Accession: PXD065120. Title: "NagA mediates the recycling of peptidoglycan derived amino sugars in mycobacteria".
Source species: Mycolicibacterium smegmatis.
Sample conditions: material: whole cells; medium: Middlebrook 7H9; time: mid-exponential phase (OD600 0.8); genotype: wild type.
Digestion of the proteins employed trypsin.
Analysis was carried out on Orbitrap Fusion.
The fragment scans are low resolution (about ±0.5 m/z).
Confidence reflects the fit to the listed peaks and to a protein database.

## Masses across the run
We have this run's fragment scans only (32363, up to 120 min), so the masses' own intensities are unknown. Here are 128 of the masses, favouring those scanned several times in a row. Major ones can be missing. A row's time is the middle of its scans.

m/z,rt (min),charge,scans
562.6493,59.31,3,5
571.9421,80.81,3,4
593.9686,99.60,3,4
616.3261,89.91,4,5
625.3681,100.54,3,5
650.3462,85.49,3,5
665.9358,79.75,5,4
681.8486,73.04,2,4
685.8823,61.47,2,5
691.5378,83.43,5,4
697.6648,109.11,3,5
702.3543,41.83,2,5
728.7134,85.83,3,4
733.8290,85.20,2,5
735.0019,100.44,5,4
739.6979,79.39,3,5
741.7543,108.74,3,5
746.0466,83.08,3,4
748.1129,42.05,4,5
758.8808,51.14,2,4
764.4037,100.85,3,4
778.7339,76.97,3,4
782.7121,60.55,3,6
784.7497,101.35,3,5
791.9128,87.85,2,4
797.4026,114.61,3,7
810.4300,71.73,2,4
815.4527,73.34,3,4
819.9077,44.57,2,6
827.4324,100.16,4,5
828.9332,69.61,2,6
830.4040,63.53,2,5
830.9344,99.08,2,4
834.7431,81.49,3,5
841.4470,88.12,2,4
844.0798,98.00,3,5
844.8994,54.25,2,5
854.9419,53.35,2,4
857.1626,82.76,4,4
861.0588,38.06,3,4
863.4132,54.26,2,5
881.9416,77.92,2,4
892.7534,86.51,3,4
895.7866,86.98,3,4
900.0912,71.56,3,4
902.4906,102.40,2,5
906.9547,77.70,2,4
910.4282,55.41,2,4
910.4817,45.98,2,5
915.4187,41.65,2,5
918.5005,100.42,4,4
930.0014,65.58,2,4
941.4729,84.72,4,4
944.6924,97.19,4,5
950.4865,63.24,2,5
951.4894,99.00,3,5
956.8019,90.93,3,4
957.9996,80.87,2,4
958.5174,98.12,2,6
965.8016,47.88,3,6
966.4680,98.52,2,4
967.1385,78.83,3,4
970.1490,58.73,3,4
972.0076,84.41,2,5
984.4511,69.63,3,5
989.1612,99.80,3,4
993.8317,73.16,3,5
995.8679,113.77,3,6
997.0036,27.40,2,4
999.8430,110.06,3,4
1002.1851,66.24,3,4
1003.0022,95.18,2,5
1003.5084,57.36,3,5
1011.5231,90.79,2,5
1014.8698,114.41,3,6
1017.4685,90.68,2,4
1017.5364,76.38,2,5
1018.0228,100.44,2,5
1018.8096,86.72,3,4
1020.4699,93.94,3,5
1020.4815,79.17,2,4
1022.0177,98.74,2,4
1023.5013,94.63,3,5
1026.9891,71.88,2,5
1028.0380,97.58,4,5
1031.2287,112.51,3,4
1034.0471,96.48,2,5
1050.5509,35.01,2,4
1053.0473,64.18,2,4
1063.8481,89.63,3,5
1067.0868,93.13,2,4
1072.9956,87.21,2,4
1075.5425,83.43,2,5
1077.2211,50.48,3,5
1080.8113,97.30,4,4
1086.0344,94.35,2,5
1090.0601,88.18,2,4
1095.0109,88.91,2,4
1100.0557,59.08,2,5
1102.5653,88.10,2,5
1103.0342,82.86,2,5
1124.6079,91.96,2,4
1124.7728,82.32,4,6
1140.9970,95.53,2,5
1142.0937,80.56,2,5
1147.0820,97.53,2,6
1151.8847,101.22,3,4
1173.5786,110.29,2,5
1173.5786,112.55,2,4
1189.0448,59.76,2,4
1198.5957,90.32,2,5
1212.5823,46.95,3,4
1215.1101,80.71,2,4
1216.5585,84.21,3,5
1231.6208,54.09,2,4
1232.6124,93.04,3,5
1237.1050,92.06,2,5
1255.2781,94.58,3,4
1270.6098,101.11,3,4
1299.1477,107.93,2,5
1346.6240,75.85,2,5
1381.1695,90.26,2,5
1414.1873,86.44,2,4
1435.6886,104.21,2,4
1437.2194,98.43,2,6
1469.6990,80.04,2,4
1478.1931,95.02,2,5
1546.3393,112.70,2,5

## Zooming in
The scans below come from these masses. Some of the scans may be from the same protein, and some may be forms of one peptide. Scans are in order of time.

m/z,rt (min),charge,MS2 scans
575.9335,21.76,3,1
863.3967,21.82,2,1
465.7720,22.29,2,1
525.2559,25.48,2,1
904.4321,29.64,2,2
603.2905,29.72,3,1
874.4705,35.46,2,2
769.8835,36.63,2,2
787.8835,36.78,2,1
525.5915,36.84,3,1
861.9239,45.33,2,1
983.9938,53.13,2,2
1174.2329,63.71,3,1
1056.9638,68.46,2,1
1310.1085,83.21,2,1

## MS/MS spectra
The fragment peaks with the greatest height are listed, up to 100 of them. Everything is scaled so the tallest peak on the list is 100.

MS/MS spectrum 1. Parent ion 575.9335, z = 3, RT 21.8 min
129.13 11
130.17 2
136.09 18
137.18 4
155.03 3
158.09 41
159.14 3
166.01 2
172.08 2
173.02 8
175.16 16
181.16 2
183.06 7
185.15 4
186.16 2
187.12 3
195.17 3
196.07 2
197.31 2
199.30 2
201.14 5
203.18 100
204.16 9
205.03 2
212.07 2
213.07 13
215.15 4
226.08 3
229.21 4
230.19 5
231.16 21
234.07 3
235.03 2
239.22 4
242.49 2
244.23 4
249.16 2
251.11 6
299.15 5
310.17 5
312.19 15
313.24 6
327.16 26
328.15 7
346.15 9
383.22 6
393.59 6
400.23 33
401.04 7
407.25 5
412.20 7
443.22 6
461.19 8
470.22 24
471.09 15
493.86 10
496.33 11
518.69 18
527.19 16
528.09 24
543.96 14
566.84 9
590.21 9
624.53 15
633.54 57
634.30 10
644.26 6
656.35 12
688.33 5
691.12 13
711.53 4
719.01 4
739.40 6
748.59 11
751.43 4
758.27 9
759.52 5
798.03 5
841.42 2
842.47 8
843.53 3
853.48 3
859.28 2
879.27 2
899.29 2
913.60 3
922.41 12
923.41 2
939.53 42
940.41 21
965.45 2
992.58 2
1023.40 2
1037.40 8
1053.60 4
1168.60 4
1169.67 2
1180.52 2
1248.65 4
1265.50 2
Likeliest peptide: MVDDPDNPGEQKPQR [0.99]
Protein: DNA topoisomerase 1 (topA, A0R5D9)
Annotated peaks: 175.16 = y_1, 400.23 = y_3, 656.35 = y_5, 842.47 = y_7, 939.53 = y_8, 470.22 = y_8^2, 1053.60 = y_9, 1168.60 = y_10, 633.54 = y_11^2, 691.12 = y_12^2, 748.59 = y_13^2, 798.03 = y_14^2, 231.16 = b_2, 346.15 = b_3, 461.19 = b_4, 158.09 = y_1-NH3, 383.22 = y_3-NH3, 1248.65 = y_11-NH3, 624.53 = y_11-H2O^2, 213.07 = b_2-H2O, 203.18 = a_2, 401.04 = y_3 isotope, 843.53 = y_7 isotope, 940.41 = y_8 isotope, 1169.67 = y_10 isotope

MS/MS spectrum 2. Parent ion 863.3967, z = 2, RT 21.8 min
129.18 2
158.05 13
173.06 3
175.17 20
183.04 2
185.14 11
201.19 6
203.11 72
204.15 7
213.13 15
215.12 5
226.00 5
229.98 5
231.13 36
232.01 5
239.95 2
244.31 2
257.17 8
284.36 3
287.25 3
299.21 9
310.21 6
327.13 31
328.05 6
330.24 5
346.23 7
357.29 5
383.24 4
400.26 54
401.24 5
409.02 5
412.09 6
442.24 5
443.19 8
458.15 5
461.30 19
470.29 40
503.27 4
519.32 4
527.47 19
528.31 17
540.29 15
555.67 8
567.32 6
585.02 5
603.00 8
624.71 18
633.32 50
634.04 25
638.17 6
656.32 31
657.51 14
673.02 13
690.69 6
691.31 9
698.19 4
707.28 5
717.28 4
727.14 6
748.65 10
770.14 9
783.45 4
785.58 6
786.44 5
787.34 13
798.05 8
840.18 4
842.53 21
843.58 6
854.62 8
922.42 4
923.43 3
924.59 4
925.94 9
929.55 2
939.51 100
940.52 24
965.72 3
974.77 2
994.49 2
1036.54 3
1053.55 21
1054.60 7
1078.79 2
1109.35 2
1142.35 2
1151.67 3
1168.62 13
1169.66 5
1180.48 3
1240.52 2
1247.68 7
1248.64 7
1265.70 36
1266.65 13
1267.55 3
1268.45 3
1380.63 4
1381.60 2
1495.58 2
Same neutral mass as scan 1, at another charge and at about the same time. Shared peaks include that scan's y_8, y_8^2, y_9, y_10, y_11^2, y_12^2, y_13^2 and y_14^2.
Likeliest peptide: MVDDPDNPGEQKPQR [0.99]
Protein: DNA topoisomerase 1 (topA, A0R5D9)
Annotated peaks: 175.17 = y_1, 400.26 = y_3, 528.31 = y_4, 656.32 = y_5, 785.58 = y_6, 842.53 = y_7, 939.51 = y_8, 470.29 = y_8^2, 1053.55 = y_9, 527.47 = y_9^2, 1168.62 = y_10, 1265.70 = y_11, 633.32 = y_11^2, 1380.63 = y_12, 691.31 = y_12^2, 748.65 = y_13^2, 798.05 = y_14^2, 231.13 = b_2, 346.23 = b_3, 461.30 = b_4, 787.34 = b_7, 158.05 = y_1-NH3, 383.24 = y_3-NH3, 922.42 = y_8-NH3, 1036.54 = y_9-NH3, 1151.67 = y_10-NH3, 1247.68 = y_11-H2O, 1248.64 = y_11-NH3, 213.13 = b_2-H2O, 443.19 = b_4-H2O, 540.29 = b_5-H2O, 1180.48 = b_11-H2O, 203.11 = a_2, 401.24 = y_3 isotope, 657.51 = y_5 isotope, 843.58 = y_7 isotope, 940.52 = y_8 isotope, 1054.60 = y_9 isotope, 1169.66 = y_10 isotope, 1266.65 = y_11 isotope, 1381.60 = y_12 isotope

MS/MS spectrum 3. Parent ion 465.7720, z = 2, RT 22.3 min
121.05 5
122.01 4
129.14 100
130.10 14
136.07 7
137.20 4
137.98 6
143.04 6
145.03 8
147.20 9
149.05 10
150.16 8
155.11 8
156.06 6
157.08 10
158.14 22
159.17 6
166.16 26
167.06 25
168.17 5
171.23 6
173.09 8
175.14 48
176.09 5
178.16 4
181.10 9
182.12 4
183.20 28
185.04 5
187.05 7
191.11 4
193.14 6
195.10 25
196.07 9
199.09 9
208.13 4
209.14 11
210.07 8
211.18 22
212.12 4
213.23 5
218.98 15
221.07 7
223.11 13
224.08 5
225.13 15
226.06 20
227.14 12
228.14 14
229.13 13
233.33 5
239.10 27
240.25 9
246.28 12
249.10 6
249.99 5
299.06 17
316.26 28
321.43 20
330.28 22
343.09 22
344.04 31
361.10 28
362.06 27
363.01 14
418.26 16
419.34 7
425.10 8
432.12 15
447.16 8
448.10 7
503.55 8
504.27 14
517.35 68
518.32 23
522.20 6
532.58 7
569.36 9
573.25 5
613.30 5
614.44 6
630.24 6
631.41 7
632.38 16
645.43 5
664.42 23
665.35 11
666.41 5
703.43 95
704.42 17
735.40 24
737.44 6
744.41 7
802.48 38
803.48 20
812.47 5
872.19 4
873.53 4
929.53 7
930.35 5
Likeliest peptide: KVADALSAR [0.99]
Protein: Iron-sulfur cluster carrier protein (MSMEG_5068, A0R2D0)
Annotated peaks: 175.14 = y_1, 246.28 = y_2, 517.35 = y_5, 632.38 = y_6, 703.43 = y_7, 802.48 = y_8, 157.08 = y_1-H2O, 158.14 = y_1-NH3, 614.44 = y_6-H2O, 211.18 = b_2-NH3, 228.14 = b_2 or y_2-H2O, 518.32 = y_5 isotope, 704.42 = y_7 isotope, 803.48 = y_8 isotope

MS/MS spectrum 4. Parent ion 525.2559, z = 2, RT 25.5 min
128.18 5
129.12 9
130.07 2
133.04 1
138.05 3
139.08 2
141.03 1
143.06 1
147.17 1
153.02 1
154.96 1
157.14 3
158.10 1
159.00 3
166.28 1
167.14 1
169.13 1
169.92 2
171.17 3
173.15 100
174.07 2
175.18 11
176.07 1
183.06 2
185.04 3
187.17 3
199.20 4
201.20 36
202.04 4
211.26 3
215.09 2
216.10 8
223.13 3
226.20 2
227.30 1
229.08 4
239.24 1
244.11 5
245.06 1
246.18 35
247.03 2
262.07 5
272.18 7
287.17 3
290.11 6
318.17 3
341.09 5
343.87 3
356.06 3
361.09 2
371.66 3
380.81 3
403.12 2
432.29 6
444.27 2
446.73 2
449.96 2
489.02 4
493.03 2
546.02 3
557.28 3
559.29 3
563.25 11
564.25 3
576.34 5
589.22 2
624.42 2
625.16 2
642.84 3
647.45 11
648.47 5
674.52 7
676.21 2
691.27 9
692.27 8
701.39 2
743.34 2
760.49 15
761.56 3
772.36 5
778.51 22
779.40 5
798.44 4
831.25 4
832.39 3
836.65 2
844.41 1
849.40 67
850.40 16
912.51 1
Likeliest peptide: TVASQMADAR [0.99]
Protein: DNA topoisomerase 1 (topA, A0R5D9)
Annotated peaks: 175.18 = y_1, 246.18 = y_2, 432.29 = y_4, 563.25 = y_5, 691.27 = y_6, 778.51 = y_7, 849.40 = y_8, 201.20 = b_2, 272.18 = b_3, 157.14 = y_1-H2O, 173.15 = a_2, 244.11 = a_3, 564.25 = y_5 isotope, 779.40 = y_7 isotope, 850.40 = y_8 isotope

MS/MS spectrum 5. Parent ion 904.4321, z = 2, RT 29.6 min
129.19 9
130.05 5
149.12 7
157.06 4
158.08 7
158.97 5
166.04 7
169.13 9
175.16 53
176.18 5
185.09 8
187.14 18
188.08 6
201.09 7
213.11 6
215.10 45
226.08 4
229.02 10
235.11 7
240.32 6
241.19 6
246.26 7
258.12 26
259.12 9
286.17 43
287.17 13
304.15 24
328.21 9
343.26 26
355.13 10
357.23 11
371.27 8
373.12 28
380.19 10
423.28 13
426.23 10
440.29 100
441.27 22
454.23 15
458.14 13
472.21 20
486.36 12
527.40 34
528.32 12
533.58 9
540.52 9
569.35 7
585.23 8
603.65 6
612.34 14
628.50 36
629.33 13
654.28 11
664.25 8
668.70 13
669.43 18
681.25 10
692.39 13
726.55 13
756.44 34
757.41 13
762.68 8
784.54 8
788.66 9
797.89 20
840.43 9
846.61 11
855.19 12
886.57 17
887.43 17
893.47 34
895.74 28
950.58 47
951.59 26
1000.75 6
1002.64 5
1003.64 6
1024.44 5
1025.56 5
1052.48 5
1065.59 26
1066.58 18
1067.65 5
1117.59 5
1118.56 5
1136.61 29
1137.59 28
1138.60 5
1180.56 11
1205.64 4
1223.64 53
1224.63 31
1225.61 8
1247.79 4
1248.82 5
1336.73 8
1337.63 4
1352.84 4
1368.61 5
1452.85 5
Likeliest peptide: VDAADLSADGHQTSPPAR [0.99]
Protein: DNA topoisomerase 1 (topA, A0R5D9)
Annotated peaks: 175.16 = y_1, 246.26 = y_2, 343.26 = y_3, 440.29 = y_4, 527.40 = y_5, 628.50 = y_6, 756.44 = y_7, 893.47 = y_8, 950.58 = y_9, 1065.59 = y_10, 533.58 = y_10^2, 1136.61 = y_11, 1223.64 = y_12, 612.34 = y_12^2, 1336.73 = y_13, 726.55 = y_14^2, 855.19 = y_17^2, 215.10 = b_2, 286.17 = b_3, 357.23 = b_4, 472.21 = b_5, 585.23 = b_6, 1052.48 = b_11, 1180.56 = b_12, 1368.61 = b_14, 157.06 = y_1-H2O, 158.08 = y_1-NH3, 423.28 = y_4-NH3, 1118.56 = y_11-H2O, 1205.64 = y_12-H2O, 454.23 = b_5-H2O, 654.28 = b_7-H2O, 840.43 = b_9-H2O, 187.14 = a_2, 258.12 = a_3, 887.43 = a_10, 1024.44 = a_11, 895.74 = p-H2O^2, 441.27 = y_4 isotope, 528.32 = y_5 isotope, 629.33 = y_6 isotope, 757.41 = y_7 isotope, 951.59 = y_9 isotope, 1066.58 = y_10 isotope, 1224.63 = y_12 isotope, 1337.63 = y_13 isotope

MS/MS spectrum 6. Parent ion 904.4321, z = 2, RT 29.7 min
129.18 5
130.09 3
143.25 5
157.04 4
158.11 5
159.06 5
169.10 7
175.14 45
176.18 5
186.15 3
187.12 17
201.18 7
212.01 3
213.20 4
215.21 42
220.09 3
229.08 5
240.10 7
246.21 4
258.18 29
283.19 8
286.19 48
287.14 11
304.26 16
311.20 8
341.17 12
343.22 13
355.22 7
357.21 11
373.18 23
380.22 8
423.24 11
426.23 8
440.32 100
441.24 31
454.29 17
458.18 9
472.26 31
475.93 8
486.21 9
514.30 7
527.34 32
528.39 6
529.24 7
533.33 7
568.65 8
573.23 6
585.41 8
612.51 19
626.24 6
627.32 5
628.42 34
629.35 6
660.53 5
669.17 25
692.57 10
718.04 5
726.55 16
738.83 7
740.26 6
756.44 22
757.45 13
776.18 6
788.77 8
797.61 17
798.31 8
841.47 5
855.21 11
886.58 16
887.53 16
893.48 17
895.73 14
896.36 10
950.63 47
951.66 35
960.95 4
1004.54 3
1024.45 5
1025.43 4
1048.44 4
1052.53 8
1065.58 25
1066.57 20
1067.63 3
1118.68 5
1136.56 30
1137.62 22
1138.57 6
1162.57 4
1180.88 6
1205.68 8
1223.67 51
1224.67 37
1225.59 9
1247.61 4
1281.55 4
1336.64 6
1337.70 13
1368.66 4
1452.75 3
The same precursor as scan 5 and at about the same time. Shared peaks include that scan's y_10, y_10^2, y_11, y_12, y_12^2, y_13, y_14^2 and y_17^2.
Likeliest peptide: VDAADLSADGHQTSPPAR [0.99]
Protein: DNA topoisomerase 1 (topA, A0R5D9)
Annotated peaks: 175.14 = y_1, 246.21 = y_2, 343.22 = y_3, 440.32 = y_4, 527.34 = y_5, 628.42 = y_6, 756.44 = y_7, 893.48 = y_8, 950.63 = y_9, 475.93 = y_9^2, 1065.58 = y_10, 533.33 = y_10^2, 1136.56 = y_11, 1223.67 = y_12, 612.51 = y_12^2, 1336.64 = y_13, 669.17 = y_13^2, 726.55 = y_14^2, 797.61 = y_16^2, 855.21 = y_17^2, 215.21 = b_2, 286.19 = b_3, 357.21 = b_4, 472.26 = b_5, 585.41 = b_6, 1052.53 = b_11, 1281.55 = b_13, 1368.66 = b_14, 158.11 = y_1-NH3, 229.08 = y_2-NH3, 423.24 = y_4-NH3, 1048.44 = y_10-NH3, 1118.68 = y_11-H2O, 1205.68 = y_12-H2O, 454.29 = b_5-H2O, 1162.57 = b_12-H2O, 187.12 = a_2, 258.18 = a_3, 895.73 = p-H2O^2, 441.24 = y_4 isotope, 528.39 = y_5 isotope, 629.35 = y_6 isotope, 757.45 = y_7 isotope, 951.66 = y_9 isotope, 1066.57 = y_10 isotope, 1137.62 = y_11 isotope, 1224.67 = y_12 isotope

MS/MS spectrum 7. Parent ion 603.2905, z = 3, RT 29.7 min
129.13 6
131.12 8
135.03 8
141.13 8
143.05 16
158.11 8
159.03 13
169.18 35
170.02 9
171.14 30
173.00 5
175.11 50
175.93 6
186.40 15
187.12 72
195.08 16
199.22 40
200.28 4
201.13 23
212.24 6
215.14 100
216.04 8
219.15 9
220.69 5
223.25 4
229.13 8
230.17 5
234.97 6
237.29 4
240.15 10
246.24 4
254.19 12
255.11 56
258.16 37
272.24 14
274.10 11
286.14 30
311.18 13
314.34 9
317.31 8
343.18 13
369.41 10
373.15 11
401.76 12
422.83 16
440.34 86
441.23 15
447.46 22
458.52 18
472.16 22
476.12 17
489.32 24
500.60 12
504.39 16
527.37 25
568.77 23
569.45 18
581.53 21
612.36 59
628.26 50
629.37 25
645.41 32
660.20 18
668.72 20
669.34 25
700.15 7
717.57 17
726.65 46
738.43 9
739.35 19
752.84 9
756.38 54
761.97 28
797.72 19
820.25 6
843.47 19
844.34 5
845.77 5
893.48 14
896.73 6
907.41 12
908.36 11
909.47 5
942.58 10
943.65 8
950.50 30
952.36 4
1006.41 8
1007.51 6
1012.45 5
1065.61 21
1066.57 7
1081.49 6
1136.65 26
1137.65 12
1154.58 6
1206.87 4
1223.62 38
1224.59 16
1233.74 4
Same neutral mass as scan 5, at another charge and at about the same time. Recurring here: scan 5's y_7, y_8, y_9, y_10, y_11, y_12, y_12^2 and y_14^2.
Likeliest peptide: VDAADLSADGHQTSPPAR [0.99]
Protein: DNA topoisomerase 1 (topA, A0R5D9)
Annotated peaks: 175.11 = y_1, 246.24 = y_2, 343.18 = y_3, 440.34 = y_4, 220.69 = y_4^2, 527.37 = y_5, 628.26 = y_6, 756.38 = y_7, 893.48 = y_8, 447.46 = y_8^2, 950.50 = y_9, 1065.61 = y_10, 1136.65 = y_11, 568.77 = y_11^2, 1223.62 = y_12, 612.36 = y_12^2, 668.72 = y_13^2, 726.65 = y_14^2, 761.97 = y_15^2, 797.72 = y_16^2, 215.14 = b_2, 286.14 = b_3, 472.16 = b_5, 458.52 = b_10^2, 158.11 = y_1-NH3, 229.13 = y_2-NH3, 738.43 = y_7-H2O, 187.12 = a_2, 258.16 = a_3, 441.23 = y_4 isotope, 629.37 = y_6 isotope, 1066.57 = y_10 isotope, 1137.65 = y_11 isotope, 1224.59 = y_12 isotope

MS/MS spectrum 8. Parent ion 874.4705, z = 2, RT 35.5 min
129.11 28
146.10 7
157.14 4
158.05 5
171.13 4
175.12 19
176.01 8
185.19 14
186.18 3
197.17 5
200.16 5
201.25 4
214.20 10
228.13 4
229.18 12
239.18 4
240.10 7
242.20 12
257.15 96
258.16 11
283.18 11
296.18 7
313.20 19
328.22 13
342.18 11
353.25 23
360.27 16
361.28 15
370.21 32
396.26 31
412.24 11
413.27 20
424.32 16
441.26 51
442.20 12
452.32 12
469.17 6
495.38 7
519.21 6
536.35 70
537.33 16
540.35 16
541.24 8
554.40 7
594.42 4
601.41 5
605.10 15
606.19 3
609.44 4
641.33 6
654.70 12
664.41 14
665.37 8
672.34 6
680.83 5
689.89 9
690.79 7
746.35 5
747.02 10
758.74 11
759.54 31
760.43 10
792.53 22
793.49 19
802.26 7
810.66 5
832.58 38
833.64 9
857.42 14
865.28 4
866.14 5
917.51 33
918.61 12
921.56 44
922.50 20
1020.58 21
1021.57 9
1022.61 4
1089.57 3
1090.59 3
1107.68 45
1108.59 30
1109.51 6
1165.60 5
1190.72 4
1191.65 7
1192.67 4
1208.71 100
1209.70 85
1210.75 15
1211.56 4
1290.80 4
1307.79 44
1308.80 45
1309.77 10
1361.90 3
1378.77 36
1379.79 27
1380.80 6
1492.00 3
Likeliest peptide: GAQLAVTSVEQKPYTR [0.99]
Protein: DNA topoisomerase 1 (topA, A0R5D9)
Annotated peaks: 175.12 = y_1, 536.35 = y_4, 664.41 = y_5, 792.53 = y_6, 921.56 = y_7, 1020.58 = y_8, 1107.68 = y_9, 554.40 = y_9^2, 1208.71 = y_10, 605.10 = y_10^2, 1307.79 = y_11, 654.70 = y_11^2, 1378.77 = y_12, 689.89 = y_12^2, 1492.00 = y_13, 129.11 = b_2, 257.15 = b_3, 370.21 = b_4, 441.26 = b_5, 540.35 = b_6, 641.33 = b_7, 1309.77 = b_13, 157.14 = y_1-H2O, 158.05 = y_1-NH3, 519.21 = y_4-NH3, 1089.57 = y_9-H2O, 1190.72 = y_10-H2O, 1191.65 = y_10-NH3, 1290.80 = y_11-NH3, 239.18 = b_3-H2O, 240.10 = b_3-NH3, 353.25 = b_4-NH3, 424.32 = b_5-NH3, 229.18 = a_3, 342.18 = a_4, 413.27 = a_5, 442.20 = b_5 isotope, 537.33 = y_4 isotope, 541.24 = b_6 isotope, 665.37 = y_5 isotope, 922.50 = y_7 isotope, 1021.57 = y_8 isotope, 1108.59 = y_9 isotope, 1192.67 = y_10-NH3 isotope, 1209.70 = y_10 isotope, 1308.80 = y_11 isotope, 1379.79 = y_12 isotope

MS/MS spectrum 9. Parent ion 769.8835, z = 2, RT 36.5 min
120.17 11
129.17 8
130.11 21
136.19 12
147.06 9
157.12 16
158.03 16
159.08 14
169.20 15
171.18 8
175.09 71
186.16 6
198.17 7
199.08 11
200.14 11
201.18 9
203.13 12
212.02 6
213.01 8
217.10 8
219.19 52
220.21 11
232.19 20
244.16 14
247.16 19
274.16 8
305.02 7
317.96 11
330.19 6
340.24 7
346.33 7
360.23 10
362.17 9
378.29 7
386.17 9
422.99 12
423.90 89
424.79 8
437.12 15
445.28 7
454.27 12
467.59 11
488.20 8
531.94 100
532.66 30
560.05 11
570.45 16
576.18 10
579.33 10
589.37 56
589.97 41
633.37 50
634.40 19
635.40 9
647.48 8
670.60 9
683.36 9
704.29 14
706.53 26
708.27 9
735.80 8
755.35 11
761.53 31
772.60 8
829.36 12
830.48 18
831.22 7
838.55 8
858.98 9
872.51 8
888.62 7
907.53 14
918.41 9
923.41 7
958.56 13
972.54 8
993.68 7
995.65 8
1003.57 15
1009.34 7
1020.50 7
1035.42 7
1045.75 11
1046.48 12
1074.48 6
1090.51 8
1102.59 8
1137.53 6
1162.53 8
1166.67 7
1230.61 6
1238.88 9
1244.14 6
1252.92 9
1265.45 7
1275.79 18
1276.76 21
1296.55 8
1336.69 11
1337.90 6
Likeliest peptide: VFDDSEGRPVYVR [0.99]
Protein: DNA topoisomerase 1 (topA, A0R5D9)
Annotated peaks: 175.09 = y_1, 274.16 = y_2, 437.12 = y_3, 633.37 = y_5, 423.90 = y_7^2, 488.20 = y_8^2, 531.94 = y_9^2, 589.37 = y_10^2, 247.16 = b_2, 362.17 = b_3, 1003.57 = b_9, 1102.59 = b_10, 1265.45 = b_11, 157.12 = y_1-H2O, 219.19 = a_2, 1074.48 = a_10, 1336.69 = a_12, 120.17 = imm F, 136.19 = imm Y, 634.40 = y_5 isotope

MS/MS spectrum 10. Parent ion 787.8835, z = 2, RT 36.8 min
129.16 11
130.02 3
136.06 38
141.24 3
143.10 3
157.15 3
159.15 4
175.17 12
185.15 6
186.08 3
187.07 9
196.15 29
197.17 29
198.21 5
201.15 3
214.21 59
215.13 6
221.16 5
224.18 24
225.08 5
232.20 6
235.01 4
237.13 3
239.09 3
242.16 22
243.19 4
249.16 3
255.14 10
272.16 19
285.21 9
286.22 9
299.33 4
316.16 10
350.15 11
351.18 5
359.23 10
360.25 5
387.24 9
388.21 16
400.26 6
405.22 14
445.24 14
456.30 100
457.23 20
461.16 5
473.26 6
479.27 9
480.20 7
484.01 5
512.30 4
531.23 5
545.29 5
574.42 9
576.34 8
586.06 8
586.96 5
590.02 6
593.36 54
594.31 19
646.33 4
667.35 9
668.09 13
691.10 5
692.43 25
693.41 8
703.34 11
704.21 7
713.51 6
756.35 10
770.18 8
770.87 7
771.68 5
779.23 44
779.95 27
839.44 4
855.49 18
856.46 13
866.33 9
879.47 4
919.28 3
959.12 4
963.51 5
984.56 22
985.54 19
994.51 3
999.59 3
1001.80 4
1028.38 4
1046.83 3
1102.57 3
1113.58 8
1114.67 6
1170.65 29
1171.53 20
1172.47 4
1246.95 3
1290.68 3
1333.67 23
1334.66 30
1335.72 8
Likeliest peptide: QLYGEEYVHPSPR [0.99]
Protein: DNA topoisomerase 1 (topA, A0R5D9)
Annotated peaks: 175.17 = y_1, 272.16 = y_2, 359.23 = y_3, 456.30 = y_4, 593.36 = y_5, 692.43 = y_6, 855.49 = y_7, 984.56 = y_8, 1113.58 = y_9, 1170.65 = y_10, 586.06 = y_10^2, 1333.67 = y_11, 667.35 = y_11^2, 242.16 = b_2, 405.22 = b_3, 157.15 = y_1-H2O, 255.14 = y_2-NH3, 576.34 = y_5-NH3, 224.18 = b_2-H2O, 387.24 = b_3-H2O, 388.21 = b_3-NH3, 445.24 = b_4-NH3, 574.42 = b_5-NH3, 703.34 = b_6-NH3, 866.33 = b_7-NH3, 1102.57 = b_9-NH3, 214.21 = a_2, 779.23 = p-H2O^2, 136.06 = imm Y, 457.23 = y_4 isotope, 594.31 = y_5 isotope, 693.41 = y_6 isotope, 1114.67 = y_9 isotope, 1171.53 = y_10 isotope

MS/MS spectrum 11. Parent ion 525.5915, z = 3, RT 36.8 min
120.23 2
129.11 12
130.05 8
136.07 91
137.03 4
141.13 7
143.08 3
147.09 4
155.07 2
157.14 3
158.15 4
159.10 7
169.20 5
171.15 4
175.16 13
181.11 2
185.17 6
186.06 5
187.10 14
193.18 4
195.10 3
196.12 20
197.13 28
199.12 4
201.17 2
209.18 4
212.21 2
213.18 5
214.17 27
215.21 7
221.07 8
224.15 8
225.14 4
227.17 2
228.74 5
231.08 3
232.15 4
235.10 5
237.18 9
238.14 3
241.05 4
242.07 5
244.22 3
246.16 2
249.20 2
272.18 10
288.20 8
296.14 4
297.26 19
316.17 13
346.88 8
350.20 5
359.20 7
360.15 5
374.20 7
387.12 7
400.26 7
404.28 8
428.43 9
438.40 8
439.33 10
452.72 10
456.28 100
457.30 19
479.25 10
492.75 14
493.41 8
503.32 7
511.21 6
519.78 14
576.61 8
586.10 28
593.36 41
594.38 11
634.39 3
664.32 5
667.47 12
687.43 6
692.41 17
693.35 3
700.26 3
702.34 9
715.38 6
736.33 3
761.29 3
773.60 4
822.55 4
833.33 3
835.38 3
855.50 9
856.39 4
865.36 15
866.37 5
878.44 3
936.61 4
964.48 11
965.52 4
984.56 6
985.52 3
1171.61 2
Same neutral mass as scan 10, in a different charge state and at about the same time. Recurring here: scan 10's y_3, y_4, y_5, y_6, y_7, y_8, y_10^2 and y_11^2.
Likeliest peptide: QLYGEEYVHPSPR [0.99]
Protein: DNA topoisomerase 1 (topA, A0R5D9)
Annotated peaks: 175.16 = y_1, 272.18 = y_2, 359.20 = y_3, 456.28 = y_4, 593.36 = y_5, 297.26 = y_5^2, 692.41 = y_6, 346.88 = y_6^2, 855.50 = y_7, 428.43 = y_7^2, 984.56 = y_8, 492.75 = y_8^2, 586.10 = y_10^2, 667.47 = y_11^2, 242.07 = b_2, 157.14 = y_1-H2O, 158.15 = y_1-NH3, 224.15 = b_2-H2O, 702.34 = b_6-H2O, 865.36 = b_7-H2O, 964.48 = b_8-H2O, 214.17 = a_2, 439.33 = y_4-NH3 or y_11-H2O^3, 519.78 = p-H2O^3, 136.07 = imm Y, 457.30 = y_4 isotope, 594.38 = y_5 isotope, 693.35 = y_6 isotope, 856.39 = y_7 isotope, 965.52 = b_8-H2O isotope, 985.52 = y_8 isotope

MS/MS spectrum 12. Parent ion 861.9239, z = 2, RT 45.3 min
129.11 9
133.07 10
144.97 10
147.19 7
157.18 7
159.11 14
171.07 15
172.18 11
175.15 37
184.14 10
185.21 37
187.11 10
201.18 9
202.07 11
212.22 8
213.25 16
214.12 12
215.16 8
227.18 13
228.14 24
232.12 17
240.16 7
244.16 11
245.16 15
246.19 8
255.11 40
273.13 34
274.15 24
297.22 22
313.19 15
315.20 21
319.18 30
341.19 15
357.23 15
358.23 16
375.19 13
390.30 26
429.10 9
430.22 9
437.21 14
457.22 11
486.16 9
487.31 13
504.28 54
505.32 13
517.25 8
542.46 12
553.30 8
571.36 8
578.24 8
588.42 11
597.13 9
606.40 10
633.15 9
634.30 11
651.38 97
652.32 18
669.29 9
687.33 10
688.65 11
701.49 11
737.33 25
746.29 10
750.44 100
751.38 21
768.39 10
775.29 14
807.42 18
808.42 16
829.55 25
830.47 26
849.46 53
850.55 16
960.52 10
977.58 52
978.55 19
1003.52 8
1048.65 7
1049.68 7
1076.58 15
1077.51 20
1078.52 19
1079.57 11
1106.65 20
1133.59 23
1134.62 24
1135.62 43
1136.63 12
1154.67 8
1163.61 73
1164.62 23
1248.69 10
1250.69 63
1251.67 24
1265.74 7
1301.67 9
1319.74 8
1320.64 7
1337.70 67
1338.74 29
Likeliest peptide: IGGSASSGEQVVFNASGR [0.99]
Protein: DNA topoisomerase 1 (topA, A0R5D9)
Annotated peaks: 175.15 = y_1, 232.12 = y_2, 319.18 = y_3, 390.30 = y_4, 504.28 = y_5, 651.38 = y_6, 750.44 = y_7, 849.46 = y_8, 977.58 = y_9, 1106.65 = y_10, 1163.61 = y_11, 1250.69 = y_12, 1337.70 = y_13, 171.07 = b_2, 228.14 = b_3, 315.20 = b_4, 746.29 = b_9, 157.18 = y_1-H2O, 487.31 = y_5-NH3, 634.30 = y_6-NH3, 960.52 = y_9-NH3, 1319.74 = y_13-H2O, 297.22 = b_4-H2O, 358.23 = a_5, 505.32 = y_5 isotope, 652.32 = y_6 isotope, 751.38 = y_7 isotope, 850.55 = y_8 isotope, 978.55 = y_9 isotope, 1164.62 = y_11 isotope, 1251.67 = y_12 isotope, 1338.74 = y_13 isotope

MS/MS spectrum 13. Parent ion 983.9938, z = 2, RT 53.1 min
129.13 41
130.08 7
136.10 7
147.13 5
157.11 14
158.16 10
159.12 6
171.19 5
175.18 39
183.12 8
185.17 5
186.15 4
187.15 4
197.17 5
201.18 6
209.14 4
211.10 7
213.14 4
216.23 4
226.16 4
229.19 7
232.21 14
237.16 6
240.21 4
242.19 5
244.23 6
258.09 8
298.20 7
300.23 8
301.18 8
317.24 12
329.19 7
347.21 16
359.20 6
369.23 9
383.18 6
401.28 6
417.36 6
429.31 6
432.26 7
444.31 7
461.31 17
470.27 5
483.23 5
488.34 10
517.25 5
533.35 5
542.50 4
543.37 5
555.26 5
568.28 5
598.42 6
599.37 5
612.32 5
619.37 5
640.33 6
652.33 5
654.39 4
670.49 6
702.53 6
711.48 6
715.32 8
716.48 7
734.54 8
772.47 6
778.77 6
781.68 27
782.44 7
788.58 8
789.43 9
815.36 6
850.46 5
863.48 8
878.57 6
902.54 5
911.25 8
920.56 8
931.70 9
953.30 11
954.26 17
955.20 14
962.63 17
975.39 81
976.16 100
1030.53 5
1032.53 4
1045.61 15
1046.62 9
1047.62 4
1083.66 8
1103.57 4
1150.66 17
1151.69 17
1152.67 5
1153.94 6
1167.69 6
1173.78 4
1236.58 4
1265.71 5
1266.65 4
Likeliest peptide: RPYAPFMTSTLQQEAAR [0.98]
Protein: DNA topoisomerase 1 (topA, A0R5D9)
Annotated peaks: 175.18 = y_1, 317.24 = y_3, 702.53 = y_6, 815.36 = y_7, 417.36 = b_3, 488.34 = b_4, 863.48 = b_7, 1265.71 = b_11, 157.11 = y_1-H2O, 229.19 = y_2-NH3, 300.23 = y_3-NH3, 429.31 = y_4-NH3, 237.16 = b_2-NH3, 470.27 = b_4-H2O, 568.28 = b_5-NH3, 715.32 = b_6-NH3, 129.13 = a_1, 226.16 = a_2, 975.39 = p-H2O^2, 136.10 = imm Y, 1266.65 = b_11 isotope

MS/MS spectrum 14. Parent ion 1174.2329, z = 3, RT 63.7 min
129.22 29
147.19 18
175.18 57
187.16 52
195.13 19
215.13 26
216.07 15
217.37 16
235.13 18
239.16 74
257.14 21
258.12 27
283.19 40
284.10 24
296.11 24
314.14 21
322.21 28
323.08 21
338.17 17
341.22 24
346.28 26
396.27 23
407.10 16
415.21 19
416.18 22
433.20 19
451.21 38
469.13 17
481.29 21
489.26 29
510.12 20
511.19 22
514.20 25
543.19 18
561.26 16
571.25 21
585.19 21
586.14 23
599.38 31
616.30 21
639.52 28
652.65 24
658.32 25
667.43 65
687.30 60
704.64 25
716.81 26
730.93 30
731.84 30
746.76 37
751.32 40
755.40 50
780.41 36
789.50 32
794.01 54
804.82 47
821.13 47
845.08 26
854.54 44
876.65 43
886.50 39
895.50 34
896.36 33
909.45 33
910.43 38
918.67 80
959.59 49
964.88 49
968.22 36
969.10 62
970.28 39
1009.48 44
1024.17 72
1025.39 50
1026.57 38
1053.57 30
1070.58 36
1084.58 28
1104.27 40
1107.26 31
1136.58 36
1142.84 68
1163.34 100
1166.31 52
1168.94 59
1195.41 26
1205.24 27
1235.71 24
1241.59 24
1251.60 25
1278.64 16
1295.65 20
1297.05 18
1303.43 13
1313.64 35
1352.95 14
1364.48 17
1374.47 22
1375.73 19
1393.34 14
Likeliest peptide: NAQEAHEAIRPAGDVFQTPGQLHSALDTDEFR [0.99]
Protein: DNA topoisomerase 1 (topA, A0R5D9)
Annotated peaks: 175.18 = y_1, 322.21 = y_2, 451.21 = y_3, 667.43 = y_5, 895.50 = y_7, 1053.57 = y_9, 652.65 = y_11^2, 1136.58 = y_31^3, 314.14 = b_3, 514.20 = b_5, 780.41 = b_7, 730.93 = b_14^2, 1166.31 = b_22^2, 1313.64 = b_25^2, 845.08 = b_16-H2O^2

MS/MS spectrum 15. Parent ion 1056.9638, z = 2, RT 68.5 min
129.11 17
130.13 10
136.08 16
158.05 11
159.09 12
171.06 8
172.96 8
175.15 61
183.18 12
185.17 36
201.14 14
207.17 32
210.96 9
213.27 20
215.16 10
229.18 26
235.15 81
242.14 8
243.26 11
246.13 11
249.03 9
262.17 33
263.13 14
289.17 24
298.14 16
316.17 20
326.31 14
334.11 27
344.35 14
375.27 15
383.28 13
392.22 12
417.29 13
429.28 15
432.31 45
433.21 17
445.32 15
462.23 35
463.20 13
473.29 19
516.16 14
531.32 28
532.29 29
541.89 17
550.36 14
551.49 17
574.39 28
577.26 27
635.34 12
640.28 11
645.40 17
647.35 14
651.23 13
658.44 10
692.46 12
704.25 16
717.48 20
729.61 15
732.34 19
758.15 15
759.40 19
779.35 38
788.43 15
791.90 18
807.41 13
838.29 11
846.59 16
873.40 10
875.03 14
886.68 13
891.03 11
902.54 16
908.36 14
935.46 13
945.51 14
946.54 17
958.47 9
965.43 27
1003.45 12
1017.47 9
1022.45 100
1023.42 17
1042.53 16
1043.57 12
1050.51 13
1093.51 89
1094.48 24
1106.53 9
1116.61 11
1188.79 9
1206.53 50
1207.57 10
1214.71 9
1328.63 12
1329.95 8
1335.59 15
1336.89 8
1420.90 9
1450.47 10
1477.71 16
Likeliest peptide: AYVESIDELAGGESDDAESR [0.99]
Protein: DNA topoisomerase 1 (topA, A0R5D9)
Annotated peaks: 175.15 = y_1, 262.17 = y_2, 462.23 = y_4, 577.26 = y_5, 692.46 = y_6, 779.35 = y_7, 908.36 = y_8, 965.43 = y_9, 1022.45 = y_10, 1093.51 = y_11, 1206.53 = y_12, 1335.59 = y_13, 1450.47 = y_14, 235.15 = b_2, 334.11 = b_3, 463.20 = b_4, 550.36 = b_5, 316.17 = b_3-H2O, 532.29 = b_5-H2O, 645.40 = b_6-H2O, 207.17 = a_2, 635.34 = a_6, 445.32 = b_4-H2O or y_4-NH3, 136.08 = imm Y, 1023.42 = y_10 isotope, 1094.48 = y_11 isotope, 1207.57 = y_12 isotope

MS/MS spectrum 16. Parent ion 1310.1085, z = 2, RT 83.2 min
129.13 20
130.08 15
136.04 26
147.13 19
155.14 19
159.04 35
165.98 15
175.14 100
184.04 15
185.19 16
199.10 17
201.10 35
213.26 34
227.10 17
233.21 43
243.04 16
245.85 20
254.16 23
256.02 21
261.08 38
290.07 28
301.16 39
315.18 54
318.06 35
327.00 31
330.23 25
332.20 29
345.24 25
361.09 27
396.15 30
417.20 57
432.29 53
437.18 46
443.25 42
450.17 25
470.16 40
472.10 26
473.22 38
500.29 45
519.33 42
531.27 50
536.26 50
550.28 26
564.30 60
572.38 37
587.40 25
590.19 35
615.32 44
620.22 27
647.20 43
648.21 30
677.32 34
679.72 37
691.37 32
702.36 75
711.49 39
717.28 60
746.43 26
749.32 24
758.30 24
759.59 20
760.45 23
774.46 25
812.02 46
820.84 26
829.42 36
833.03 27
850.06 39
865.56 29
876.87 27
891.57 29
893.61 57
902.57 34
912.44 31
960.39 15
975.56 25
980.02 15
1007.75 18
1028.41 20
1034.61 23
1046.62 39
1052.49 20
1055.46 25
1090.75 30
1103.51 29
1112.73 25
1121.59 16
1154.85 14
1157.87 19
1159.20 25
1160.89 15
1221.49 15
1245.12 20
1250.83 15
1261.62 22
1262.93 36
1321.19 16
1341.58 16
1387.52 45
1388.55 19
Likeliest peptide: FGPYVTEVLPEPEDGGDDGTAGTPAK [0.90]
Protein: DNA topoisomerase 1 (topA, A0R5D9)
Annotated peaks: 147.13 = y_1, 315.18 = y_3, 473.22 = y_5, 702.36 = y_8, 1387.52 = y_15, 564.30 = b_5, 1103.51 = b_10, 129.13 = y_1-H2O, 437.18 = a_4, 536.26 = a_5, 1028.41 = y_12-H2O or y_21^2, 136.04 = imm Y, 1388.55 = y_15 isotope

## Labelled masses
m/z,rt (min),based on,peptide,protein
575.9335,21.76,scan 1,MVDDPDNPGEQKPQR,topA
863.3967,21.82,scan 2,MVDDPDNPGEQKPQR,topA
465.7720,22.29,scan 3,KVADALSAR,Iron-sulfur cluster carrier protein (A0R2D0)
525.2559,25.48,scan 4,TVASQMADAR,topA
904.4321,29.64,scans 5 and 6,VDAADLSADGHQTSPPAR,topA
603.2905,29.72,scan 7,VDAADLSADGHQTSPPAR,topA
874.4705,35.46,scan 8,GAQLAVTSVEQKPYTR,topA
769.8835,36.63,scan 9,VFDDSEGRPVYVR,topA
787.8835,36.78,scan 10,QLYGEEYVHPSPR,topA
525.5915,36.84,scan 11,QLYGEEYVHPSPR,topA
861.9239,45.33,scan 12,IGGSASSGEQVVFNASGR,topA
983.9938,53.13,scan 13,RPYAPFMTSTLQQEAAR,topA
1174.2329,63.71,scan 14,NAQEAHEAIRPAGDVFQTPGQLHSALDTDEFR,topA
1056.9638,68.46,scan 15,AYVESIDELAGGESDDAESR,topA
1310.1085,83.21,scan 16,FGPYVTEVLPEPEDGGDDGTAGTPAK,topA

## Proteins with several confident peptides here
- Scans 1, 2, 4, 5, 6, 7, 8, 9, 10, 11, 12, 13, 14, 15 and 16: 11 peptides of DNA topoisomerase 1 (topA, A0R5D9). These scans cover residues 283-315, 361-373, 381-412, 421-430, 438-455, 465-484, 494-511, 641-653, 664-678 and 725-750 of its 936 residues.